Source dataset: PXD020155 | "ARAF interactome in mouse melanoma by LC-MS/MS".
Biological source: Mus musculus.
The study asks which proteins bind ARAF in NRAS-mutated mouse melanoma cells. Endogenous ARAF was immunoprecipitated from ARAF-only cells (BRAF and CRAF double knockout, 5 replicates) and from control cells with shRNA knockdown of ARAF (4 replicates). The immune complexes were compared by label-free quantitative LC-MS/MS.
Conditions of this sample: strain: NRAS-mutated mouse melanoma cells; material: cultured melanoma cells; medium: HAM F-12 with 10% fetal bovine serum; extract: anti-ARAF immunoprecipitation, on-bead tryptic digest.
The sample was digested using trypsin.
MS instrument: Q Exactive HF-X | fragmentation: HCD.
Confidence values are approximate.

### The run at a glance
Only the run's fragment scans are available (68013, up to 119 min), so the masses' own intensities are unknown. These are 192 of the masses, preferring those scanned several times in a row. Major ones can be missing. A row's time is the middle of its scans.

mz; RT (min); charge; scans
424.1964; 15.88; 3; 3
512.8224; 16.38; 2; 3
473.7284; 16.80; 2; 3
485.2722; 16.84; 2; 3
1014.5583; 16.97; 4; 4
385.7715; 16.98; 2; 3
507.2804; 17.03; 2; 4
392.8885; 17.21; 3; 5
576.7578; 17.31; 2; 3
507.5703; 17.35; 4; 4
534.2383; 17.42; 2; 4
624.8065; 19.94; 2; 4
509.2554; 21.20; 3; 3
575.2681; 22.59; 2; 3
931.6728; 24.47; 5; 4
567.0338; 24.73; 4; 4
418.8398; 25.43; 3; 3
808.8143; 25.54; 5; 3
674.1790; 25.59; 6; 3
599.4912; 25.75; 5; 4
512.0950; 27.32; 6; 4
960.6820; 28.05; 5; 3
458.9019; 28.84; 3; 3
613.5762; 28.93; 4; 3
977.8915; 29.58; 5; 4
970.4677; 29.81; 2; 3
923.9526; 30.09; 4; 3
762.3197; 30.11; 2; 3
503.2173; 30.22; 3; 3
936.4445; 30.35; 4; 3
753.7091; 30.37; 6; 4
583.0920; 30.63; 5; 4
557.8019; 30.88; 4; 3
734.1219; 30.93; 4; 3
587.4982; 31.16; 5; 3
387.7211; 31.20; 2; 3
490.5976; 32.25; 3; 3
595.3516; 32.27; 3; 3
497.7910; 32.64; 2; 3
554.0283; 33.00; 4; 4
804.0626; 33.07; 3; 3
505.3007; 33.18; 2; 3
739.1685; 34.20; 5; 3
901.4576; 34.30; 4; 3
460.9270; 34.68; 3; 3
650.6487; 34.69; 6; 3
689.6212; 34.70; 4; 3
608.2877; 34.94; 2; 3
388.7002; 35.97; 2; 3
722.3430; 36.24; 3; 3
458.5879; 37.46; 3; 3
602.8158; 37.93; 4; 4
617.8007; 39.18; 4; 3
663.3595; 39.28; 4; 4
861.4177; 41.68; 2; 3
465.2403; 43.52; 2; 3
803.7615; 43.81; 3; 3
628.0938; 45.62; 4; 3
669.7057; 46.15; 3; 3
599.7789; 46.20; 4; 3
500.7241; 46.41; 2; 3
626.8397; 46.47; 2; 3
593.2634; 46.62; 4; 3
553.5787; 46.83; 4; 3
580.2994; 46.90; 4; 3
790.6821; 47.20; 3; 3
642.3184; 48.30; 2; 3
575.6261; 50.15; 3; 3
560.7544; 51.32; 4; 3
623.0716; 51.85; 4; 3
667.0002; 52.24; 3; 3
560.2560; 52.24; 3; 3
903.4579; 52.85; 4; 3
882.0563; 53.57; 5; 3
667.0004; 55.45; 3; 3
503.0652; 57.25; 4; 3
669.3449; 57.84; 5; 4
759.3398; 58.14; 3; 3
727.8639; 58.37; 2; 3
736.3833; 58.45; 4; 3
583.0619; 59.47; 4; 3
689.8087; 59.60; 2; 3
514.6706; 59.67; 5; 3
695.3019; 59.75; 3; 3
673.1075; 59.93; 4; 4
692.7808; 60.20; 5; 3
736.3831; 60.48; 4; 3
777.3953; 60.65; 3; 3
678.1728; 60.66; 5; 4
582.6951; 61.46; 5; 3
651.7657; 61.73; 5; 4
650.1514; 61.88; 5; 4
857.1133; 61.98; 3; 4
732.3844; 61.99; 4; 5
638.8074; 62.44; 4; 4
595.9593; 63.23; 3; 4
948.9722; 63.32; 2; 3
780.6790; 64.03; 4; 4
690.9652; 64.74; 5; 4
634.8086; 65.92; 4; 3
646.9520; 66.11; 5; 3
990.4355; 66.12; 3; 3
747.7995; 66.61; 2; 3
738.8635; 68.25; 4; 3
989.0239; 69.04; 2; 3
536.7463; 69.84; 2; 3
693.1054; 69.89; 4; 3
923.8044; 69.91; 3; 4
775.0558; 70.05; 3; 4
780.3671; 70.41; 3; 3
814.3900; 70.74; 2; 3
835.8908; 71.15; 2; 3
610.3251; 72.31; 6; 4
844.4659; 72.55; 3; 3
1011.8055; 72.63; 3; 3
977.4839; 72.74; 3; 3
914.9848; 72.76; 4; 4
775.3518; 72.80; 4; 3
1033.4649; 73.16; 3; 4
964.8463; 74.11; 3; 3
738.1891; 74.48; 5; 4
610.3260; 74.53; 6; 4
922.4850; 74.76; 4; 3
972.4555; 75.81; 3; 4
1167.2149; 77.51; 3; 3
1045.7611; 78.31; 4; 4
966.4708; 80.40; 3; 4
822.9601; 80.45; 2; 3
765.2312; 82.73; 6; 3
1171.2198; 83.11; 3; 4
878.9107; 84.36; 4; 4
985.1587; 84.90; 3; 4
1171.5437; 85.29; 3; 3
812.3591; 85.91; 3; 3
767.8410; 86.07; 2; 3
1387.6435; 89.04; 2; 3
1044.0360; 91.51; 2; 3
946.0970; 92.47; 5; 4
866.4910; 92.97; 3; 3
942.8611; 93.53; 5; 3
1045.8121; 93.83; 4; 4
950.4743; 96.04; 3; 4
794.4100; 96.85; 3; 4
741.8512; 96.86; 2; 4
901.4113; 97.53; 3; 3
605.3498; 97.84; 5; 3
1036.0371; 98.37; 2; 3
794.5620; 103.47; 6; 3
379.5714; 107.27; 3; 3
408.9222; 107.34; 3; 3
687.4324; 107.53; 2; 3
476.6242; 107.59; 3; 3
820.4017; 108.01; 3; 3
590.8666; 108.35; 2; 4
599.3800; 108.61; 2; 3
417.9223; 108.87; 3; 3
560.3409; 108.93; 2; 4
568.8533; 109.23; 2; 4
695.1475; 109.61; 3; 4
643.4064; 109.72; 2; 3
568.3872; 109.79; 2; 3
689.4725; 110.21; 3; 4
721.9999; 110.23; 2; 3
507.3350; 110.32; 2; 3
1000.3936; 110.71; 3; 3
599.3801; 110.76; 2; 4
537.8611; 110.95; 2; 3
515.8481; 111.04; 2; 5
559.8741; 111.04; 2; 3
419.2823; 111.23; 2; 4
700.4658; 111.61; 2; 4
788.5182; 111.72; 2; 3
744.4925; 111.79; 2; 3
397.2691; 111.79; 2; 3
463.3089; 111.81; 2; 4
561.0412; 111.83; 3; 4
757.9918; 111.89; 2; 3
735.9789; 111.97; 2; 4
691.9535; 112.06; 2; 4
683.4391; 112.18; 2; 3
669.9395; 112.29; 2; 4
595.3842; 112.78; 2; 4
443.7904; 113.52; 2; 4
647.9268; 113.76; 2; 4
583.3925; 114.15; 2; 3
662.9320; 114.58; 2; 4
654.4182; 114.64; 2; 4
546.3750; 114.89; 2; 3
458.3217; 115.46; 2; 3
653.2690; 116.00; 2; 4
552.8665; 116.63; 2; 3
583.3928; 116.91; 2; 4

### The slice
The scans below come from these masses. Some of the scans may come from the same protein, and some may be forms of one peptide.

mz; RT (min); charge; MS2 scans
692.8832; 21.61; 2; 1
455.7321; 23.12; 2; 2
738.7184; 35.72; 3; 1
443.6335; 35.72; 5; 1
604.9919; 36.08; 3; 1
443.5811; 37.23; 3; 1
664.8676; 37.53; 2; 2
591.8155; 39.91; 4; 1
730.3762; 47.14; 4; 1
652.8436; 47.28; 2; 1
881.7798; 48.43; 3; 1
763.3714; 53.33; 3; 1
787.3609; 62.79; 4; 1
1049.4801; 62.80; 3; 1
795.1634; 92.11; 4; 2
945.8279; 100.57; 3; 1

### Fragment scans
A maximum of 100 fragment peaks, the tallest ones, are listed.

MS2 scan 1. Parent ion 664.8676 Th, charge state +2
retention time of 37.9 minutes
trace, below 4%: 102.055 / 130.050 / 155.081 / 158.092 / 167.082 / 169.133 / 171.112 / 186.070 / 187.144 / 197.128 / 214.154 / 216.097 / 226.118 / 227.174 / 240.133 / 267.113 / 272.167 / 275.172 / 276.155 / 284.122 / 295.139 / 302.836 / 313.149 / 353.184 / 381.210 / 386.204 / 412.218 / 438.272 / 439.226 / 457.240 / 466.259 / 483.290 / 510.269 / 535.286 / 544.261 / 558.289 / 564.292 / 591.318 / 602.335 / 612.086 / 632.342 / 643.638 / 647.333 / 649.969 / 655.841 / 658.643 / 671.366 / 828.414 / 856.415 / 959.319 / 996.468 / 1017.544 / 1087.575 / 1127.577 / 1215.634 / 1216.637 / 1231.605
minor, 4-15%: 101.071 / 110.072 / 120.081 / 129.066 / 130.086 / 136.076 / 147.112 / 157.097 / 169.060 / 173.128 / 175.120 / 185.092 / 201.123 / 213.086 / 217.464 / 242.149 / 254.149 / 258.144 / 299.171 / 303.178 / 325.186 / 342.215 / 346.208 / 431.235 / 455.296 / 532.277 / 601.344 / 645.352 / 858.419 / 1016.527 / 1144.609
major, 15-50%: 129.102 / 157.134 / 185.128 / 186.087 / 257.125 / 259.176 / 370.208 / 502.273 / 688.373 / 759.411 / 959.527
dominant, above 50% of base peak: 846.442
Likeliest peptide: IAGQISASVAQQR (firm, 99%)
Source protein: E3 ubiquitin-protein ligase MYCBP2 (Mycbp2, Q7TPH6)
Matched peaks: {"y(1)": 175.120, "y(2)": 303.178, "y(3)": 431.235, "y(4)": 502.273, "y(5)": 601.344, "y(6)": 688.373, "y(7)": 759.411, "y(8)": 846.442, "y(9)": 959.527, "y(10)": 1087.575, "y(11)": 1144.609, "y(12)": 1215.634, "b(2)": 185.128, "b(3)": 242.149, "b(4)": 370.208, "b(5)": 483.290, "y(1)-NH3": 158.092, "y(10)-H2O^2+": 535.286, "y(11)-NH3": 1127.577, "y(11)-NH3^2+": 564.292, "b(4)-NH3": 353.184, "a(2)": 157.134, "a(3)": 214.154, "a(4)": 342.215, "a(5)": 455.296, "int(AG)": 129.066, "int(VA)": 171.112, "int(IS-CO)": 173.128, "int(GQ)": 186.087, "int(IS)": 201.123, "int(ASV-H2O)": 240.133, "int(QQ)": 257.125, "int(ASV)": 258.144, "int(GQI)": 299.171, "int(GQIS)": 386.204, "immonium Q": 101.071, "y(12) M+1": 1216.637}

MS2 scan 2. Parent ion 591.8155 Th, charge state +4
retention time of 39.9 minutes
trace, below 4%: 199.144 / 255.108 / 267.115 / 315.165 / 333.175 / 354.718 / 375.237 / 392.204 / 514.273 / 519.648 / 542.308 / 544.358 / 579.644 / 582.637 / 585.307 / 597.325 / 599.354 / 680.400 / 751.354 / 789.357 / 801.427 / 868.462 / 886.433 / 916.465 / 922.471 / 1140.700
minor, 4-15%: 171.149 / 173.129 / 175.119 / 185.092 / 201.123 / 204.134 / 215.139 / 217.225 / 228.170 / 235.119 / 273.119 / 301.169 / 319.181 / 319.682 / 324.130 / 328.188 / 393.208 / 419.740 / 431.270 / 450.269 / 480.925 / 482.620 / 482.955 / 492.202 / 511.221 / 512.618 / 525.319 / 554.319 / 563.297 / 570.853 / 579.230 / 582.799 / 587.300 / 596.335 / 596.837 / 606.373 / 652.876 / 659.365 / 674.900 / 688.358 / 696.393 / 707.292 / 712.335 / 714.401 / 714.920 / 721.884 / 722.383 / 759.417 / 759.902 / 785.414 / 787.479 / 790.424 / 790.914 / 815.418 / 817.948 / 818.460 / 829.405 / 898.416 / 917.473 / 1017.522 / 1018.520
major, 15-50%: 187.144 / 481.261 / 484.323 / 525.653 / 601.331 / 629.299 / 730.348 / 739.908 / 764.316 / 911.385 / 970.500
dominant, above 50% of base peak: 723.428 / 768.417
Likeliest peptide: RVNSGDTVGSSLLRHPSPELSR (firm, 99%)
Source protein: E3 ubiquitin-protein ligase MYCBP2 (Mycbp2, Q7TPH6)
Matched peaks: {"y(1)": 175.119, "y(3)": 375.237, "y(5)": 601.331, "y(5)^2+": 301.169, "y(6)": 688.358, "y(7)": 785.414, "y(7)^2+": 393.208, "y(8)": 922.471, "y(10)^2+": 596.335, "y(11)^2+": 652.876, "y(12)^2+": 696.393, "y(13)^2+": 739.908, "y(14)^2+": 768.417, "y(14)^3+": 512.618, "y(15)^2+": 817.948, "y(16)^2+": 868.462, "b(5)": 514.273, "b(6)": 629.299, "b(7)": 730.348, "b(8)": 829.405, "b(9)": 886.433, "b(12)^2+": 587.300, "b(14)^2+": 721.884, "b(15)^2+": 790.424, "y(14)-H2O^2+": 759.417, "y(14)-NH3^2+": 759.902, "y(17)-NH3^2+": 917.473, "b(7)-H2O": 712.335, "a(8)": 801.427, "y(10)^2+ M+1": 596.837, "b(14)^2+ M+1": 722.383}

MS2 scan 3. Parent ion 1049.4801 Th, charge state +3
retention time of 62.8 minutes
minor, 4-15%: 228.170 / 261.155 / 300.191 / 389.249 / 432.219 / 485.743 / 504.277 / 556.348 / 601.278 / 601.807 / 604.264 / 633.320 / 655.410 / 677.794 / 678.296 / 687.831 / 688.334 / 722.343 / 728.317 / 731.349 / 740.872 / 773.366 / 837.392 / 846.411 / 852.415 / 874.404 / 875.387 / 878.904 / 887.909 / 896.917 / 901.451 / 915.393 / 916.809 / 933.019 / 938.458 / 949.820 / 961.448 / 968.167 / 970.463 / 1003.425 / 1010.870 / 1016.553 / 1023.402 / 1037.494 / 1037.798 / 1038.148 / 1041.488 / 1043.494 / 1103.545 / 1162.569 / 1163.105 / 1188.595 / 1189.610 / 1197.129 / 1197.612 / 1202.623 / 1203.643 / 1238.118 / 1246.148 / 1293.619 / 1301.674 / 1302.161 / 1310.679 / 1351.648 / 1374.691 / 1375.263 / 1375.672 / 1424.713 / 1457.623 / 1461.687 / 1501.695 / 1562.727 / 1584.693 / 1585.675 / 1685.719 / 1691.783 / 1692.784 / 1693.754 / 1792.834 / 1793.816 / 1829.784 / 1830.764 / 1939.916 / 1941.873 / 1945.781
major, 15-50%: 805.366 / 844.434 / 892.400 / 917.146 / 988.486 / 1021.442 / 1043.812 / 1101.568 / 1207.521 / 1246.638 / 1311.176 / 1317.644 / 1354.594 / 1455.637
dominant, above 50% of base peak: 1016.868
Likeliest peptide: TSSRPAMIGSLTDGSTETFWESGDEDKNK (firm, 99%)
Source protein: E3 ubiquitin-protein ligase MYCBP2 (Mycbp2, Q7TPH6)
Matched peaks: {"y(2)": 261.155, "y(3)": 389.249, "y(4)": 504.277, "y(5)": 633.320, "y(7)": 805.366, "y(8)": 892.400, "y(9)": 1021.442, "y(10)": 1207.521, "y(10)^2+": 604.264, "y(11)": 1354.594, "y(11)^2+": 677.794, "y(12)": 1455.637, "y(12)^2+": 728.317, "y(13)": 1584.693, "y(14)": 1685.719, "y(16)": 1829.784, "y(16)^2+": 915.393, "b(4)": 432.219, "b(7)": 731.349, "b(8)": 844.434, "b(9)": 901.451, "b(10)": 988.486, "b(11)": 1101.568, "b(12)": 1202.623, "b(12)^2+": 601.807, "b(13)": 1317.644, "b(14)^2+": 687.831, "b(15)": 1461.687, "b(16)": 1562.727, "b(17)": 1691.783, "b(17)^2+": 846.411, "b(18)": 1792.834, "b(18)^2+": 896.917, "b(19)": 1939.916, "b(19)^2+": 970.463, "y(9)-H2O": 1003.425, "b(10)-H2O^2+": 485.743, "b(15)-H2O^2+": 722.343, "b(16)-NH3^2+": 773.366, "b(17)-H2O^2+": 837.392, "b(18)-H2O^2+": 887.909, "b(19)-H2O^2+": 961.448, "precursor-NH3^3+": 1043.812, "y(11)^2+ M+1": 678.296, "b(14)^2+ M+1": 688.334, "b(17) M+1": 1692.784}

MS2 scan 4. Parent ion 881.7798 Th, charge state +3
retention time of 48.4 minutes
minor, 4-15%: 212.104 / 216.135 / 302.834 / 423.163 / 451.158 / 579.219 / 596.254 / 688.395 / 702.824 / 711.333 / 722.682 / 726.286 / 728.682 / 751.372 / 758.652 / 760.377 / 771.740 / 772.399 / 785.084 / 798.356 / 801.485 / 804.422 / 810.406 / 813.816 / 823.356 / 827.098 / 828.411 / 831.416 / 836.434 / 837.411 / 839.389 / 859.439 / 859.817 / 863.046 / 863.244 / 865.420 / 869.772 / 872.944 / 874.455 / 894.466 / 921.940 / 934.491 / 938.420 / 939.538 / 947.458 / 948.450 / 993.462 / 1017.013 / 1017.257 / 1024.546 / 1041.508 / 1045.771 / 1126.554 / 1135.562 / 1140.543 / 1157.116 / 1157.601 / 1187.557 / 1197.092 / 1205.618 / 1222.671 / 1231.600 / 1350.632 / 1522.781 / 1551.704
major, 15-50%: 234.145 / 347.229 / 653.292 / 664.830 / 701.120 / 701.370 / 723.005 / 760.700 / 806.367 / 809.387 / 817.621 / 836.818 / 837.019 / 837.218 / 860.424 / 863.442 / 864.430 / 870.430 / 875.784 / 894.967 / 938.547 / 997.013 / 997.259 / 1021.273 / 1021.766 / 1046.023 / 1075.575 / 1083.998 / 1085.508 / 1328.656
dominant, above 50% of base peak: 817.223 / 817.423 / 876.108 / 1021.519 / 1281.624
Likeliest peptide: QSDHQFLHQSNVFHHINNILSK (good, 90%)
Source protein: E3 ubiquitin-protein ligase MYCBP2 (Mycbp2, Q7TPH6)
Matched peaks: {"y(2)": 234.145, "y(3)": 347.229, "y(6)": 688.395, "y(7)": 801.485, "y(8)": 938.547, "y(10)": 1222.671, "y(15)^2+": 894.466, "y(17)^2+": 1024.546, "y(19)^2+": 1157.116, "y(19)^3+": 771.740, "b(5)": 596.254, "b(8)": 993.462, "b(12)^2+": 711.333, "b(15)^2+": 921.940, "y(2)-H2O": 216.135, "y(14)-NH3^2+": 817.423, "y(20)-H2O^2+": 1205.618, "b(4)-NH3": 451.158, "b(5)-NH3": 579.219, "b(6)-NH3": 726.286, "b(11)-NH3^2+": 653.292, "b(12)-NH3^2+": 702.824, "b(13)-NH3": 1551.704, "b(18)-NH3^2+": 1083.998, "b(19)-NH3^2+": 1140.543, "b(20)-NH3^2+": 1197.092, "precursor-H2O^3+": 875.784, "precursor-NH3^3+": 876.108, "y(15)^2+ M+1": 894.967}

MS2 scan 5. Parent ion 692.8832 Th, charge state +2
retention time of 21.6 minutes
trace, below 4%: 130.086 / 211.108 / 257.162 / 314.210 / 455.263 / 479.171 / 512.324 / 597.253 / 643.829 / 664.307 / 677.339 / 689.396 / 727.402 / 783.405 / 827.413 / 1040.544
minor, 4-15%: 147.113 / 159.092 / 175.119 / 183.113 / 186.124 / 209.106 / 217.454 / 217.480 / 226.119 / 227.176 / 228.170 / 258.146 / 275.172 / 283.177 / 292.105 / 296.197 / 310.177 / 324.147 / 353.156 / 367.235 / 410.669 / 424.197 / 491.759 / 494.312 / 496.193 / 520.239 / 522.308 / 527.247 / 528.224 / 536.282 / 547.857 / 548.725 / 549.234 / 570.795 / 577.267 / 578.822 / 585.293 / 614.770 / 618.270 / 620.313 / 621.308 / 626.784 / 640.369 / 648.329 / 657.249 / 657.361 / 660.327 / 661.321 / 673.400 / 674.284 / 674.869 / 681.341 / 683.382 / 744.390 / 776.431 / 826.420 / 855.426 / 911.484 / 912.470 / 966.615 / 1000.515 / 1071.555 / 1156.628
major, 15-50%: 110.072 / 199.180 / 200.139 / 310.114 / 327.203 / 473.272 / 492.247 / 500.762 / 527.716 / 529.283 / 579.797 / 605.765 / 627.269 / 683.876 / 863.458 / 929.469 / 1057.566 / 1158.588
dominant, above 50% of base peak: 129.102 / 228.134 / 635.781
Likeliest peptide: LISAHSSLSKGER (firm, 99%)
Source protein: E3 ubiquitin-protein ligase MYCBP2 (Mycbp2, Q7TPH6)
Matched peaks: {"y(1)": 175.119, "y(6)": 689.396, "y(7)": 776.431, "y(8)": 863.458, "y(9)": 1000.515, "y(9)^2+": 500.762, "y(10)": 1071.555, "y(10)^2+": 536.282, "y(11)": 1158.588, "y(11)^2+": 579.797, "b(2)": 227.176, "b(3)": 314.210, "b(5)": 522.308, "y(9)-H2O^2+": 491.759, "y(9)-NH3^2+": 492.247, "y(11)-H2O^2+": 570.795, "b(3)-H2O": 296.197, "b(4)-H2O": 367.235, "a(2)": 199.180, "a(5)": 494.312, "precursor-H2O^2+": 683.876, "immonium H": 110.072}

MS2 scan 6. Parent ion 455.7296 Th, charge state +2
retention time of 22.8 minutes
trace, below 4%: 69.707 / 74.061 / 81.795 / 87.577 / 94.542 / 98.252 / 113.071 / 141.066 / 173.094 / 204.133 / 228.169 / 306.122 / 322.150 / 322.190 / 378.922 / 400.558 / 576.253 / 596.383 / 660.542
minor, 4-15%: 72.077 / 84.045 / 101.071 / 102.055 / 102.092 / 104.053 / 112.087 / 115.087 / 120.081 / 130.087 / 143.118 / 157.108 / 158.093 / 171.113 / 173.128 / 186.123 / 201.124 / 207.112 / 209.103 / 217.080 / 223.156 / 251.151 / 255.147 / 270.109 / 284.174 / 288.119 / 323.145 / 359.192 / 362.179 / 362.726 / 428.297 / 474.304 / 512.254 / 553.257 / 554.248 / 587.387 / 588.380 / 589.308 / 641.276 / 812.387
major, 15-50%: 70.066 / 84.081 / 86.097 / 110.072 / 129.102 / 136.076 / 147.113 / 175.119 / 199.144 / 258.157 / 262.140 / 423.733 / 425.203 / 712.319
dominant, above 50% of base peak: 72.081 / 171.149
Likeliest peptide: VVASEYDK (firm, 99%)
Source protein: E3 ubiquitin-protein ligase MYCBP2 (Mycbp2, Q7TPH6)
Matched peaks: {"y(1)": 147.113, "y(2)": 262.140, "y(3)": 425.203, "y(4)": 554.248, "y(5)": 641.276, "y(6)": 712.319, "b(2)": 199.144, "y(1)-H2O": 129.102, "y(1)-NH3": 130.087, "a(2)": 171.149, "int(VA-CO)": 143.118, "int(VA)": 171.113, "int(SE)": 217.080, "int(ASE-H2O)": 270.109, "int(ASE)": 288.119, "immonium V": 72.081, "immonium E-H2O": 84.045, "immonium K-NH3": 84.081, "immonium E": 102.055, "immonium Y": 136.076}

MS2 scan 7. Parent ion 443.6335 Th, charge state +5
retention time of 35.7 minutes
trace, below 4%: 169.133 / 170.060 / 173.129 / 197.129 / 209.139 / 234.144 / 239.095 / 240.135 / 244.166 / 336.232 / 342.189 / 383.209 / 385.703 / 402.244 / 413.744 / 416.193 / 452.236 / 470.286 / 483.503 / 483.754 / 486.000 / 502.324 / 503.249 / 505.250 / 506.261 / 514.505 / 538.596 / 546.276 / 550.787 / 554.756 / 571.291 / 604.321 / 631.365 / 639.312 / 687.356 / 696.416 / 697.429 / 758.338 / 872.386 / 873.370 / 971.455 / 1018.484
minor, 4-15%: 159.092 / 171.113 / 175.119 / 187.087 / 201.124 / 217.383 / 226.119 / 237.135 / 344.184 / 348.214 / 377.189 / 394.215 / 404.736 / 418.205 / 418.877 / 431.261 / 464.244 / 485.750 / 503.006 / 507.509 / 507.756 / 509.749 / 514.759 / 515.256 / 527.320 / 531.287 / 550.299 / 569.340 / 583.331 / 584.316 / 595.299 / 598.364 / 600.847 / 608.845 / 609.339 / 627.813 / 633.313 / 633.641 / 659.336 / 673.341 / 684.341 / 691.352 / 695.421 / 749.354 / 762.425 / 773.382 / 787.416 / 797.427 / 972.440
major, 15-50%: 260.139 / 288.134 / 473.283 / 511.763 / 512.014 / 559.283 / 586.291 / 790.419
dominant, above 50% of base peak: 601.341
Likeliest peptide: GINARYVSVHVDNSRDLGNK (good, 90%)
Source protein: E3 ubiquitin-protein ligase MYCBP2 (Mycbp2, Q7TPH6)
Matched peaks: {"y(4)": 431.261, "y(8)^2+": 452.236, "y(9)": 1018.484, "y(9)^2+": 509.749, "y(10)^2+": 559.283, "y(11)^2+": 627.813, "y(11)^3+": 418.877, "b(2)": 171.113, "b(16)^3+": 595.299}

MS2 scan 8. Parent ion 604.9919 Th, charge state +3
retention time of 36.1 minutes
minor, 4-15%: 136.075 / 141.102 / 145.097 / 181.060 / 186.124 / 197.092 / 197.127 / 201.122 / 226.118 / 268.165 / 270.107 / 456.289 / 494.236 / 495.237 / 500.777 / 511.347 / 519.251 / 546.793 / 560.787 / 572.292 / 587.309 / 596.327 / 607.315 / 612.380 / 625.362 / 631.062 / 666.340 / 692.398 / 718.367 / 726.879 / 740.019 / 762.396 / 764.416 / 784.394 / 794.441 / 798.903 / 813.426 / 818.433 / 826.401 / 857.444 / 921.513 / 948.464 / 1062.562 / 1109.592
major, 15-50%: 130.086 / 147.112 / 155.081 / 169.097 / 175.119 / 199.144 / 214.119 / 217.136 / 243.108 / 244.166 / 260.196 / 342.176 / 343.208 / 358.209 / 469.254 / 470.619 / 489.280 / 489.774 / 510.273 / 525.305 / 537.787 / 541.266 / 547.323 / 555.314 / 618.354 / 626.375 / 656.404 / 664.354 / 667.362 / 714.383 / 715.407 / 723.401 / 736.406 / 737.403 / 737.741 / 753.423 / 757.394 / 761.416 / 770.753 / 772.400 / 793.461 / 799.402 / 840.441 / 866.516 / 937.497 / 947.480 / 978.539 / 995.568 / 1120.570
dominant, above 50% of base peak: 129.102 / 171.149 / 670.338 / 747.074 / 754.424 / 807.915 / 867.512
Likeliest peptide: VVASEYDKQHSILPAR (firm, 99%)
Source protein: E3 ubiquitin-protein ligase MYCBP2 (Mycbp2, Q7TPH6)
Matched peaks: {"y(1)": 175.119, "y(3)": 343.208, "y(4)": 456.289, "y(6)": 656.404, "y(7)": 793.461, "y(8)": 921.513, "y(9)^2+": 525.305, "y(11)^2+": 664.354, "y(13)^2+": 772.400, "y(14)^2+": 807.915, "y(15)^2+": 857.444, "b(2)": 199.144, "b(14)^2+": 784.394, "y(14)-H2O^2+": 798.903, "y(14)-NH3^2+": 799.402, "b(12)-H2O^2+": 670.338, "b(13)-H2O^2+": 726.879, "a(2)": 171.149, "immonium Y": 136.075}

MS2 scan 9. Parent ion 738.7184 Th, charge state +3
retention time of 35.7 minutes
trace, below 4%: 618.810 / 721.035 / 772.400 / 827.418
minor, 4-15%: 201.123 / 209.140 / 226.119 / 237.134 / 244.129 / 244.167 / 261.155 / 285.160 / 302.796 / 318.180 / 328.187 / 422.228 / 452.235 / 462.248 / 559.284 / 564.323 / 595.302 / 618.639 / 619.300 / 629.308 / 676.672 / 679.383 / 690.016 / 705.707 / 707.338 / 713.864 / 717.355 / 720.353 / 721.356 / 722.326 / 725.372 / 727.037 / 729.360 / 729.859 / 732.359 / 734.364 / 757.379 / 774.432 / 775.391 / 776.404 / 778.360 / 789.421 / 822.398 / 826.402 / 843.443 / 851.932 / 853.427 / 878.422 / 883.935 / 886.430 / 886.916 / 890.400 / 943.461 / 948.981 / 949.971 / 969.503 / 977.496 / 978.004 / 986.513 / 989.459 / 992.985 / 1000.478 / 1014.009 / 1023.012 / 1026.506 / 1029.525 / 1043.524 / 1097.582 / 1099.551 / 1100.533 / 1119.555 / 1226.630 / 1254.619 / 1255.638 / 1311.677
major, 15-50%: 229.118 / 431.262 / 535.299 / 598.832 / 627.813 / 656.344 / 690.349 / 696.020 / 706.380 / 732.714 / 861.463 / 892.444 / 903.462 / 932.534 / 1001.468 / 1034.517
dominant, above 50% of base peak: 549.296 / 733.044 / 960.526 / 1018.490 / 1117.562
Same neutral mass as scan 7, at another charge and at about the same time. Recurring here: that scan's y(4), y(8)^2+, y(9), y(10)^2+ and y(11)^2+.
Likeliest peptide: GINARYVSVHVDNSRDLGNK (firm, 99%)
Source protein: E3 ubiquitin-protein ligase MYCBP2 (Mycbp2, Q7TPH6)
Matched peaks: {"y(2)": 261.155, "y(3)": 318.180, "y(4)": 431.262, "y(7)": 789.421, "y(8)": 903.462, "y(8)^2+": 452.235, "y(9)": 1018.490, "y(10)": 1117.562, "y(10)^2+": 559.284, "y(11)": 1254.619, "y(11)^2+": 627.813, "y(15)^2+": 851.932, "b(3)": 285.160, "b(7)": 774.432, "b(8)": 861.463, "b(9)": 960.526, "b(10)": 1097.582, "b(10)^2+": 549.296, "b(11)^2+": 598.832, "b(12)": 1311.677, "b(12)^2+": 656.344, "b(16)^2+": 892.444, "b(17)^2+": 948.981, "b(18)^2+": 977.496, "b(19)^2+": 1034.517, "y(2)-NH3": 244.129, "y(7)-NH3": 772.400, "y(8)-NH3": 886.430, "y(9)-H2O": 1000.478, "y(9)-NH3": 1001.468, "y(10)-H2O": 1099.551, "y(10)-NH3": 1100.533, "y(11)-H2O^2+": 618.810, "y(11)-NH3^2+": 619.300, "y(18)-NH3^2+": 1014.009, "b(8)-H2O": 843.443, "b(8)-H2O^2+": 422.228, "b(16)-NH3^2+": 883.935, "a(9)": 932.534, "precursor-H2O^3+": 732.714, "precursor-NH3^3+": 733.044, "int(DL-CO)": 201.123, "int(VH-CO)": 209.140, "int(DL)": 229.118, "int(VH)": 237.134, "b(18)^2+ M+1": 978.004}

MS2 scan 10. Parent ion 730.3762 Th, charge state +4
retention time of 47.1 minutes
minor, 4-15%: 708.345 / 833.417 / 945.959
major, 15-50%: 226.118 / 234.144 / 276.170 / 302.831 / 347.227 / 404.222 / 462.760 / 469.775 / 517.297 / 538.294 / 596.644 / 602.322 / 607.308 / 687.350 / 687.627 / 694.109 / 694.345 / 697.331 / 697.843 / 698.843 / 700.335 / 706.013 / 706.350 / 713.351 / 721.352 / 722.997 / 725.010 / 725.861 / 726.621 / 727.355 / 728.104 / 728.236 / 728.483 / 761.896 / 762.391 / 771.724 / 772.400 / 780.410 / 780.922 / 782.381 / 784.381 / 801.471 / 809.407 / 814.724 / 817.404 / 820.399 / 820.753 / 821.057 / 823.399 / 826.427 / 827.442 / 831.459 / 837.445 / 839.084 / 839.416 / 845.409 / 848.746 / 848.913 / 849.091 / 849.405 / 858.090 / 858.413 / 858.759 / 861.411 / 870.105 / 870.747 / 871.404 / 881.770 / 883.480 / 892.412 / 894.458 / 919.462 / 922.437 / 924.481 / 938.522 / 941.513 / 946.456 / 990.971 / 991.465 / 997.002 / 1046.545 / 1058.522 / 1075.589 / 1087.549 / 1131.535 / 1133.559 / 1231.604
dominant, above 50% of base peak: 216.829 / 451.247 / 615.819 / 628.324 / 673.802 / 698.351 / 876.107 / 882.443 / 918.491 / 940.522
Relative to scan 4, the neutral mass is about 275.16 Da heavier. The peaks in common include that scan's y(2), y(3), y(7), y(15)^2+ and y(19)^3+. Moved by the same mass, divided by the ion's charge: that scan's b(5) to 871.404 (b(7) here), b(12)^2+ to 848.913 (b(14)^2+ here).
Likeliest peptide: FKQSDHQFLHQSNVFHHINNILSK (firm, 99%)
Source protein: E3 ubiquitin-protein ligase MYCBP2 (Mycbp2, Q7TPH6)
Matched peaks: {"y(2)": 234.144, "y(3)": 347.227, "y(7)": 801.471, "y(8)": 938.522, "y(8)^2+": 469.775, "y(9)": 1075.589, "y(9)^2+": 538.294, "y(13)^2+": 761.896, "y(15)^2+": 894.458, "y(15)^3+": 596.644, "y(19)^3+": 771.724, "y(21)^3+": 839.084, "y(22)^3+": 881.770, "y(23)^3+": 924.481, "b(2)": 276.170, "b(3)": 404.222, "b(7)": 871.404, "b(9)": 1131.535, "b(11)^2+": 698.843, "b(14)^2+": 848.913, "b(15)^2+": 922.437, "b(16)^2+": 990.971, "b(19)^3+": 782.381, "b(20)^3+": 820.399, "b(21)^3+": 858.090, "precursor-H2O^4+": 725.861, "y(21)^3+ M+1": 839.416, "b(16)^2+ M+1": 991.465}

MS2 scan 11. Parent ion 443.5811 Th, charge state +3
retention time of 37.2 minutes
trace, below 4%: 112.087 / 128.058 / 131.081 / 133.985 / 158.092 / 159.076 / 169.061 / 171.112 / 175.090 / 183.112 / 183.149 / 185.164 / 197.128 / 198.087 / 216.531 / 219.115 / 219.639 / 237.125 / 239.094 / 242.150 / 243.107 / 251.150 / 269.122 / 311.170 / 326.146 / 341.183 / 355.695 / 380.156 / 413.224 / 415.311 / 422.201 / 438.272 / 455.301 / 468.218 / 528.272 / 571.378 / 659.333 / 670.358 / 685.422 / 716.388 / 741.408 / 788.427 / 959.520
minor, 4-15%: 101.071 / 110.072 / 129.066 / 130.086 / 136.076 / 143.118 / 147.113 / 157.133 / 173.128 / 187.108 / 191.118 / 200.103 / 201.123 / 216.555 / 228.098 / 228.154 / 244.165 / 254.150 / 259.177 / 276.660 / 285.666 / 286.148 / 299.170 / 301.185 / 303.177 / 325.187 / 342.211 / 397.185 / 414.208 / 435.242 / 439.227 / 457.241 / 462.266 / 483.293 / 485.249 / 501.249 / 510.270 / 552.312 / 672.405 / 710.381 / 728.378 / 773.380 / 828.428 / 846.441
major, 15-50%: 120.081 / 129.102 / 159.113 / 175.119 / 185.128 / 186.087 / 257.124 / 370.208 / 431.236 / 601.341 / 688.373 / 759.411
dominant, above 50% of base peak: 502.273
Same neutral mass as scan 1, in a different charge state. The peaks in common include that scan's y(2), y(3), y(4), y(5), y(6), y(7), y(8) and y(9).
Likeliest peptide: IAGQISASVAQQR (firm, 99%)
Source protein: E3 ubiquitin-protein ligase MYCBP2 (Mycbp2, Q7TPH6)
Matched peaks: {"y(1)": 175.119, "y(2)": 303.177, "y(3)": 431.236, "y(4)": 502.273, "y(5)": 601.341, "y(6)": 688.373, "y(7)": 759.411, "y(8)": 846.441, "y(9)": 959.520, "b(2)": 185.128, "b(3)": 242.150, "b(4)": 370.208, "b(5)": 483.293, "y(1)-NH3": 158.092, "y(2)-NH3": 286.148, "y(3)-H2O": 413.224, "y(3)-NH3": 414.208, "y(4)-NH3": 485.249, "y(6)-H2O": 670.358, "y(8)-H2O": 828.428, "b(6)-H2O": 552.312, "b(8)-H2O": 710.381, "a(2)": 157.133, "a(4)": 342.211, "a(5)": 455.301, "int(AG)": 129.066, "int(SA-CO)": 131.081, "int(VA-CO)": 143.118, "int(SA)": 159.076, "int(SV-CO)": 159.113, "int(VA)": 171.112, "int(IS-CO)": 173.128, "int(IS-H2O)": 183.112, "int(GQ)": 186.087, "int(SV)": 187.108, "int(AQ)": 200.103, "int(IS)": 201.123, "int(QQ)": 257.124, "int(GQI)": 299.170, "immonium Q": 101.071, "immonium R-NH3": 112.087}

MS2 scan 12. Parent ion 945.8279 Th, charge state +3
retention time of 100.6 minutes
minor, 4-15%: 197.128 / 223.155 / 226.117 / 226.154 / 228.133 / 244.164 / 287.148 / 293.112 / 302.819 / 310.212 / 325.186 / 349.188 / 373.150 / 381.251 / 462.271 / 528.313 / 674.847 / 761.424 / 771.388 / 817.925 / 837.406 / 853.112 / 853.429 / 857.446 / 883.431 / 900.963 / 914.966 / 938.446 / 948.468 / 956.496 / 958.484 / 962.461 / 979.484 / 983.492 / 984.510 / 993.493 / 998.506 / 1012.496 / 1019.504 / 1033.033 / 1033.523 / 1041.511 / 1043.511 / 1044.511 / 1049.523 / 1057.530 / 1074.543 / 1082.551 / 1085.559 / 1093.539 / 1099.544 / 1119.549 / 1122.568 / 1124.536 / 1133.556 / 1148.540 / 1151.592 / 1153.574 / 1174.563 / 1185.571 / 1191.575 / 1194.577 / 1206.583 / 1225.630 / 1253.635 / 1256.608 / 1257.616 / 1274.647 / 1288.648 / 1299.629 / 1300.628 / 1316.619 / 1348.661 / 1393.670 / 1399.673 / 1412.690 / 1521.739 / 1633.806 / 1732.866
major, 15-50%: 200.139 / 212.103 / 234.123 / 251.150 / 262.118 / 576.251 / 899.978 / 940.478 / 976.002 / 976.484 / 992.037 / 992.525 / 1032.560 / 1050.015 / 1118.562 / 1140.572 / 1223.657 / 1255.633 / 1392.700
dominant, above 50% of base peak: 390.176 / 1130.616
Likeliest peptide: NFQWPVLAFVIQHHDLEGLEIAMK (firm, 99%)
Source protein: E3 ubiquitin-protein ligase MYCBP2 (Mycbp2, Q7TPH6)
Matched peaks: {"y(3)": 349.188, "y(4)": 462.271, "y(7)": 761.424, "y(10)": 1118.562, "y(11)": 1255.633, "y(12)": 1392.700, "y(14)": 1633.806, "y(16)^2+": 940.478, "y(17)^2+": 976.002, "y(18)^2+": 1032.560, "y(20)^2+": 1130.616, "y(21)^2+": 1223.657, "b(2)": 262.118, "b(3)": 390.176, "b(4)": 576.251, "b(8)": 956.496, "b(3)-NH3": 373.150, "b(9)-H2O": 1085.559, "b(18)-H2O^2+": 1057.530, "a(2)": 234.123, "int(PVL)": 310.212, "int(PVLA)": 381.251, "int(PVLAF)": 528.313}

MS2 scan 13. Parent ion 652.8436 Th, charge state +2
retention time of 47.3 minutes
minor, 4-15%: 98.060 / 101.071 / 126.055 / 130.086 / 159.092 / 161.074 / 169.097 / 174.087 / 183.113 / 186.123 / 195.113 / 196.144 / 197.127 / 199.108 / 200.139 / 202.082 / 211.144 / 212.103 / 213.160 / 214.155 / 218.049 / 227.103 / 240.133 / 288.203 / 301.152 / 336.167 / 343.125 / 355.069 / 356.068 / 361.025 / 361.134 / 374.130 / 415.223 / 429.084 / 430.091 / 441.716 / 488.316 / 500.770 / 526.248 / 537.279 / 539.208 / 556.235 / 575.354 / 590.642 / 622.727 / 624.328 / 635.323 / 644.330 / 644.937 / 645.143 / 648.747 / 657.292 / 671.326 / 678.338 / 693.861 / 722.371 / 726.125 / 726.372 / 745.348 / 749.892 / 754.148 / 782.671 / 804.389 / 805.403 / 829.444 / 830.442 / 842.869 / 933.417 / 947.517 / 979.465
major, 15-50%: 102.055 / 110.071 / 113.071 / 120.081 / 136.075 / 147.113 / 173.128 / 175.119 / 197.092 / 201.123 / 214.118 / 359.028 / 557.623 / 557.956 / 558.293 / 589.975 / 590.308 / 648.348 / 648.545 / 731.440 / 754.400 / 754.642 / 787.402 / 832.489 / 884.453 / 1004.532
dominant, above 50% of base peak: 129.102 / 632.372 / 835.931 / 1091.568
Likeliest peptide: VNSGDTVGSSLLR (firm, 99%)
Source protein: E3 ubiquitin-protein ligase MYCBP2 (Mycbp2, Q7TPH6)
Matched peaks: {"y(1)": 175.119, "y(2)": 288.203, "y(4)": 488.316, "y(5)": 575.354, "y(6)": 632.372, "y(7)": 731.440, "y(8)": 832.489, "y(9)": 947.517, "y(10)": 1004.532, "y(11)": 1091.568, "b(2)": 214.118, "b(3)": 301.152, "y(11)-H2O^2+": 537.279, "b(2)-NH3": 197.092, "b(6)-H2O": 556.235, "a(2)": 186.123, "precursor-NH3^2+": 644.330, "int(SGDT)": 361.134, "int(NSGD)": 374.130}

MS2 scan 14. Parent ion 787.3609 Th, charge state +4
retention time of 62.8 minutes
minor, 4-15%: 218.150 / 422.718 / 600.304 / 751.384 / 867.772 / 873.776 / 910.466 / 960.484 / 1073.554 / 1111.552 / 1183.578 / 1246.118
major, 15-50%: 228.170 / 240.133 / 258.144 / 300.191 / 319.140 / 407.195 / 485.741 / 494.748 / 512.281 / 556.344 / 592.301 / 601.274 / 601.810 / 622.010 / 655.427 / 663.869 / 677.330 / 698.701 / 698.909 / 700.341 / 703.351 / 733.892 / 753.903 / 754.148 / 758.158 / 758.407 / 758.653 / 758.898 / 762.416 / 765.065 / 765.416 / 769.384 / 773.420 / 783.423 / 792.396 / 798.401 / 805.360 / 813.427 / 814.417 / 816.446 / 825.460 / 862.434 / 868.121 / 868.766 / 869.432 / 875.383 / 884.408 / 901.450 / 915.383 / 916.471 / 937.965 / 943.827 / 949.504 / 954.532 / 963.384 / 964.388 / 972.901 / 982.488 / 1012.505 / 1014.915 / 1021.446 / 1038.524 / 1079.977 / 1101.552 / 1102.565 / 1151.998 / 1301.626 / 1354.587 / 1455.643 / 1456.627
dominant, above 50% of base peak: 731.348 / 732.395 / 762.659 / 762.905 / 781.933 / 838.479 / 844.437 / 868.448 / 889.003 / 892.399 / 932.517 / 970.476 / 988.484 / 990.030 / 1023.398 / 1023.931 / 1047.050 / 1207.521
The same neutral mass as scan 3, in a different charge state and at about the same time. The peaks in common include that scan's b(19)^2+, y(7), y(8), y(9), y(10), y(11), y(12) and y(16)^2+.
Likeliest peptide: TSSRPAMIGSLTDGSTETFWESGDEDKNK (firm, 99%)
Source protein: E3 ubiquitin-protein ligase MYCBP2 (Mycbp2, Q7TPH6)
Matched peaks: {"y(7)": 805.360, "y(8)": 892.399, "y(9)": 1021.446, "y(10)": 1207.521, "y(11)": 1354.587, "y(12)": 1455.643, "y(16)^2+": 915.383, "y(17)^2+": 972.901, "y(19)^2+": 1079.977, "y(21)^2+": 1151.998, "b(6)": 600.304, "b(7)": 731.348, "b(8)": 844.437, "b(8)^2+": 422.718, "b(9)": 901.450, "b(10)": 988.484, "b(10)^2+": 494.748, "b(11)": 1101.552, "b(12)^2+": 601.810, "b(19)^2+": 970.476, "y(8)-NH3": 875.383, "y(17)-NH3^2+": 964.388, "y(18)-NH3^2+": 1014.915, "b(10)-H2O^2+": 485.741, "a(7)": 703.351, "a(10)": 960.484, "int(IGS-H2O)": 240.133, "int(IGS)": 258.144}

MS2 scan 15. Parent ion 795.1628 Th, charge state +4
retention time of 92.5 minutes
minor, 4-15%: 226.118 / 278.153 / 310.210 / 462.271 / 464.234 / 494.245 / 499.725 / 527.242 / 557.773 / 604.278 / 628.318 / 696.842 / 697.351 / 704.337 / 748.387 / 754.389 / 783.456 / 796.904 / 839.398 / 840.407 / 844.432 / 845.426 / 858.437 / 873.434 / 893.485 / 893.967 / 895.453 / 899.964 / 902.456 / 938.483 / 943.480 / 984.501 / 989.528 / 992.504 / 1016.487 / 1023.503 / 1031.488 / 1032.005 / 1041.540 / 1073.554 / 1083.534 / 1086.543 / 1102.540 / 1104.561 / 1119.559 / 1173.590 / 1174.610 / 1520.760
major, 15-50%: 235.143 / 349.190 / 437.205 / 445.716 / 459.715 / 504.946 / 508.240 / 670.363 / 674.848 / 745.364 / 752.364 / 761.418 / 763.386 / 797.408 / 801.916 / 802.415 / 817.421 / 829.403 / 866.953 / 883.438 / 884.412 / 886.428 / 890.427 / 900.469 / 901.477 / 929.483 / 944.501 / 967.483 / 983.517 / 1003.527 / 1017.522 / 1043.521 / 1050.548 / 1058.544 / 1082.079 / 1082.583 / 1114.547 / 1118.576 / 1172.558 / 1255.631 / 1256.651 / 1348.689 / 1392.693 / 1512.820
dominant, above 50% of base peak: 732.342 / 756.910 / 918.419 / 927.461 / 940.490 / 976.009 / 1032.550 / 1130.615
Relative to scan 12, the neutral mass is about 342.16 Da heavier. Shared peaks include that scan's y(7), y(10), y(11), y(12), y(16)^2+, y(17)^2+, y(18)^2+ and y(20)^2+. Moved by the same mass: that scan's b(2) to 604.278 (b(5) here), b(3) to 732.342 (b(6) here), b(4) to 918.419 (b(7) here).
Likeliest peptide: GERNFQWPVLAFVIQHHDLEGLEIAMK (firm, 99%)
Source protein: E3 ubiquitin-protein ligase MYCBP2 (Mycbp2, Q7TPH6)
Matched peaks: {"y(2)": 278.153, "y(3)": 349.190, "y(4)": 462.271, "y(7)": 761.418, "y(10)": 1118.576, "y(11)": 1255.631, "y(11)^2+": 628.318, "y(12)": 1392.693, "y(12)^2+": 696.842, "y(13)": 1520.760, "y(14)^2+": 817.421, "y(15)^2+": 866.953, "y(16)^2+": 940.490, "y(17)^2+": 976.009, "y(18)^2+": 1032.550, "y(19)^2+": 1082.079, "y(20)^2+": 1130.615, "b(5)": 604.278, "b(6)": 732.342, "b(7)": 918.419, "b(7)^2+": 459.715, "b(8)^2+": 508.240, "b(9)": 1114.547, "b(9)^2+": 557.773, "b(15)^2+": 893.485, "b(19)^3+": 763.386, "b(25)^3+": 967.483, "y(8)-NH3": 873.434, "y(13)-NH3^2+": 752.364, "y(15)-NH3^2+": 858.437, "y(19)-NH3^2+": 1073.554, "b(8)-NH3^2+": 499.725, "a(7)": 890.427, "a(9)": 1086.543, "int(PVL)": 310.210, "y(19)^2+ M+1": 1082.583}

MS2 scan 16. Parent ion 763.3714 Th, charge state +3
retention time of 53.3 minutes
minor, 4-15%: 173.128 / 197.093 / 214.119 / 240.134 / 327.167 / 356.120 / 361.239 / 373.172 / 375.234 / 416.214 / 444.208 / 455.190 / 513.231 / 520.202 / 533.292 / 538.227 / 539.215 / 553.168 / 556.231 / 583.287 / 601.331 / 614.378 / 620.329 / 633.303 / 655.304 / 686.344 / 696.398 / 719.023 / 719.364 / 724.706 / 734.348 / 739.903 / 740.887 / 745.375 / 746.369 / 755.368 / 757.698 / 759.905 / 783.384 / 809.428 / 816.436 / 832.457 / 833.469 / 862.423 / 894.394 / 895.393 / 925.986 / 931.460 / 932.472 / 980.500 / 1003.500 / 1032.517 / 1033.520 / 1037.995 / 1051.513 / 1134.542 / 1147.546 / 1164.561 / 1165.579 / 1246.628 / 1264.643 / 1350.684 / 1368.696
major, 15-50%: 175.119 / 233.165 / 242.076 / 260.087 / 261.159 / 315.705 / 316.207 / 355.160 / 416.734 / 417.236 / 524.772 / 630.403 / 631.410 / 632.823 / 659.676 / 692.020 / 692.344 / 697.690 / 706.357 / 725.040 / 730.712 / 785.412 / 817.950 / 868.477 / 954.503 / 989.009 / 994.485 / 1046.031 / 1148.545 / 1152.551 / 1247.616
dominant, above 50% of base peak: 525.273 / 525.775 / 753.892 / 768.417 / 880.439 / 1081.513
Compared with scan 2, this peptide measures about 76.14 Da lighter. Shared peaks include scan 2's y(3), y(5), y(7), y(12)^2+, y(13)^2+, y(14)^2+, y(15)^2+ and y(16)^2+. Shifted by that mass: that scan's b(6) to 553.168 (b(5) here).
Likeliest peptide: VNS[Phospho]GDTVGSSLLRHPSPELSR (firm, 98%)
Source protein: E3 ubiquitin-protein ligase MYCBP2 (Mycbp2, Q7TPH6)
Matched peaks: {"y(1)": 175.119, "y(3)": 375.234, "y(5)": 601.331, "y(7)": 785.412, "y(12)^2+": 696.398, "y(13)^2+": 739.903, "y(14)^2+": 768.417, "y(15)^2+": 817.950, "y(16)^2+": 868.477, "y(17)^2+": 925.986, "y(18)^2+": 954.503, "y(19)^2+": 1037.995, "b(2)": 214.119, "b(5)": 553.168, "y(14)-NH3^2+": 759.905, "y(15)-NH3^2+": 809.428, "y(19)-H3PO4^2+": 989.009, "y(20)-H3PO4^2+": 1046.031, "b(2)-NH3": 197.093, "b(5)-H3PO4": 455.190, "b(6)-H3PO4": 556.231, "b(7)-H3PO4": 655.304, "precursor-H3PO4^3+": 730.712, "precursor-NH3^3+": 757.698, "int(GDTV)": 373.172}

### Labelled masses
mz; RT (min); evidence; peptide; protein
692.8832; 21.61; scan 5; LISAHSSLSKGER; Mycbp2
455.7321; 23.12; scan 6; VVASEYDK; Mycbp2
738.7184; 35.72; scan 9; GINARYVSVHVDNSRDLGNK; Mycbp2
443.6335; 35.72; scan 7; GINARYVSVHVDNSRDLGNK; Mycbp2
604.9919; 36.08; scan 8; VVASEYDKQHSILPAR; Mycbp2
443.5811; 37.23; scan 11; IAGQISASVAQQR; Mycbp2
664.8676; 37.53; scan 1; IAGQISASVAQQR; Mycbp2
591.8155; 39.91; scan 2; RVNSGDTVGSSLLRHPSPELSR; Mycbp2
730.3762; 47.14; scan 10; FKQSDHQFLHQSNVFHHINNILSK; Mycbp2
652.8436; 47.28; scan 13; VNSGDTVGSSLLR; Mycbp2
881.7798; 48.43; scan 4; QSDHQFLHQSNVFHHINNILSK; Mycbp2
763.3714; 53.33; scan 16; VNS[Phospho]GDTVGSSLLRHPSPELSR; Mycbp2
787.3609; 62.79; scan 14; TSSRPAMIGSLTDGSTETFWESGDEDKNK; Mycbp2
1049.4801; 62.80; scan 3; TSSRPAMIGSLTDGSTETFWESGDEDKNK; Mycbp2
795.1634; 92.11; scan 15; GERNFQWPVLAFVIQHHDLEGLEIAMK; Mycbp2
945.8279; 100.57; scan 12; NFQWPVLAFVIQHHDLEGLEIAMK; Mycbp2

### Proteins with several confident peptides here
- Scans 1, 2, 3, 4, 5, 6, 7, 8, 9, 10, 11, 12, 13, 14, 15 and 16: 13 peptides of E3 ubiquitin-protein ligase MYCBP2 (Mycbp2, Q7TPH6). These scans cover residues 3551-3566, 3574-3632, 3756-3779, 3821-3849, 3860-3879 and 3951-3963 of its 4749 residues.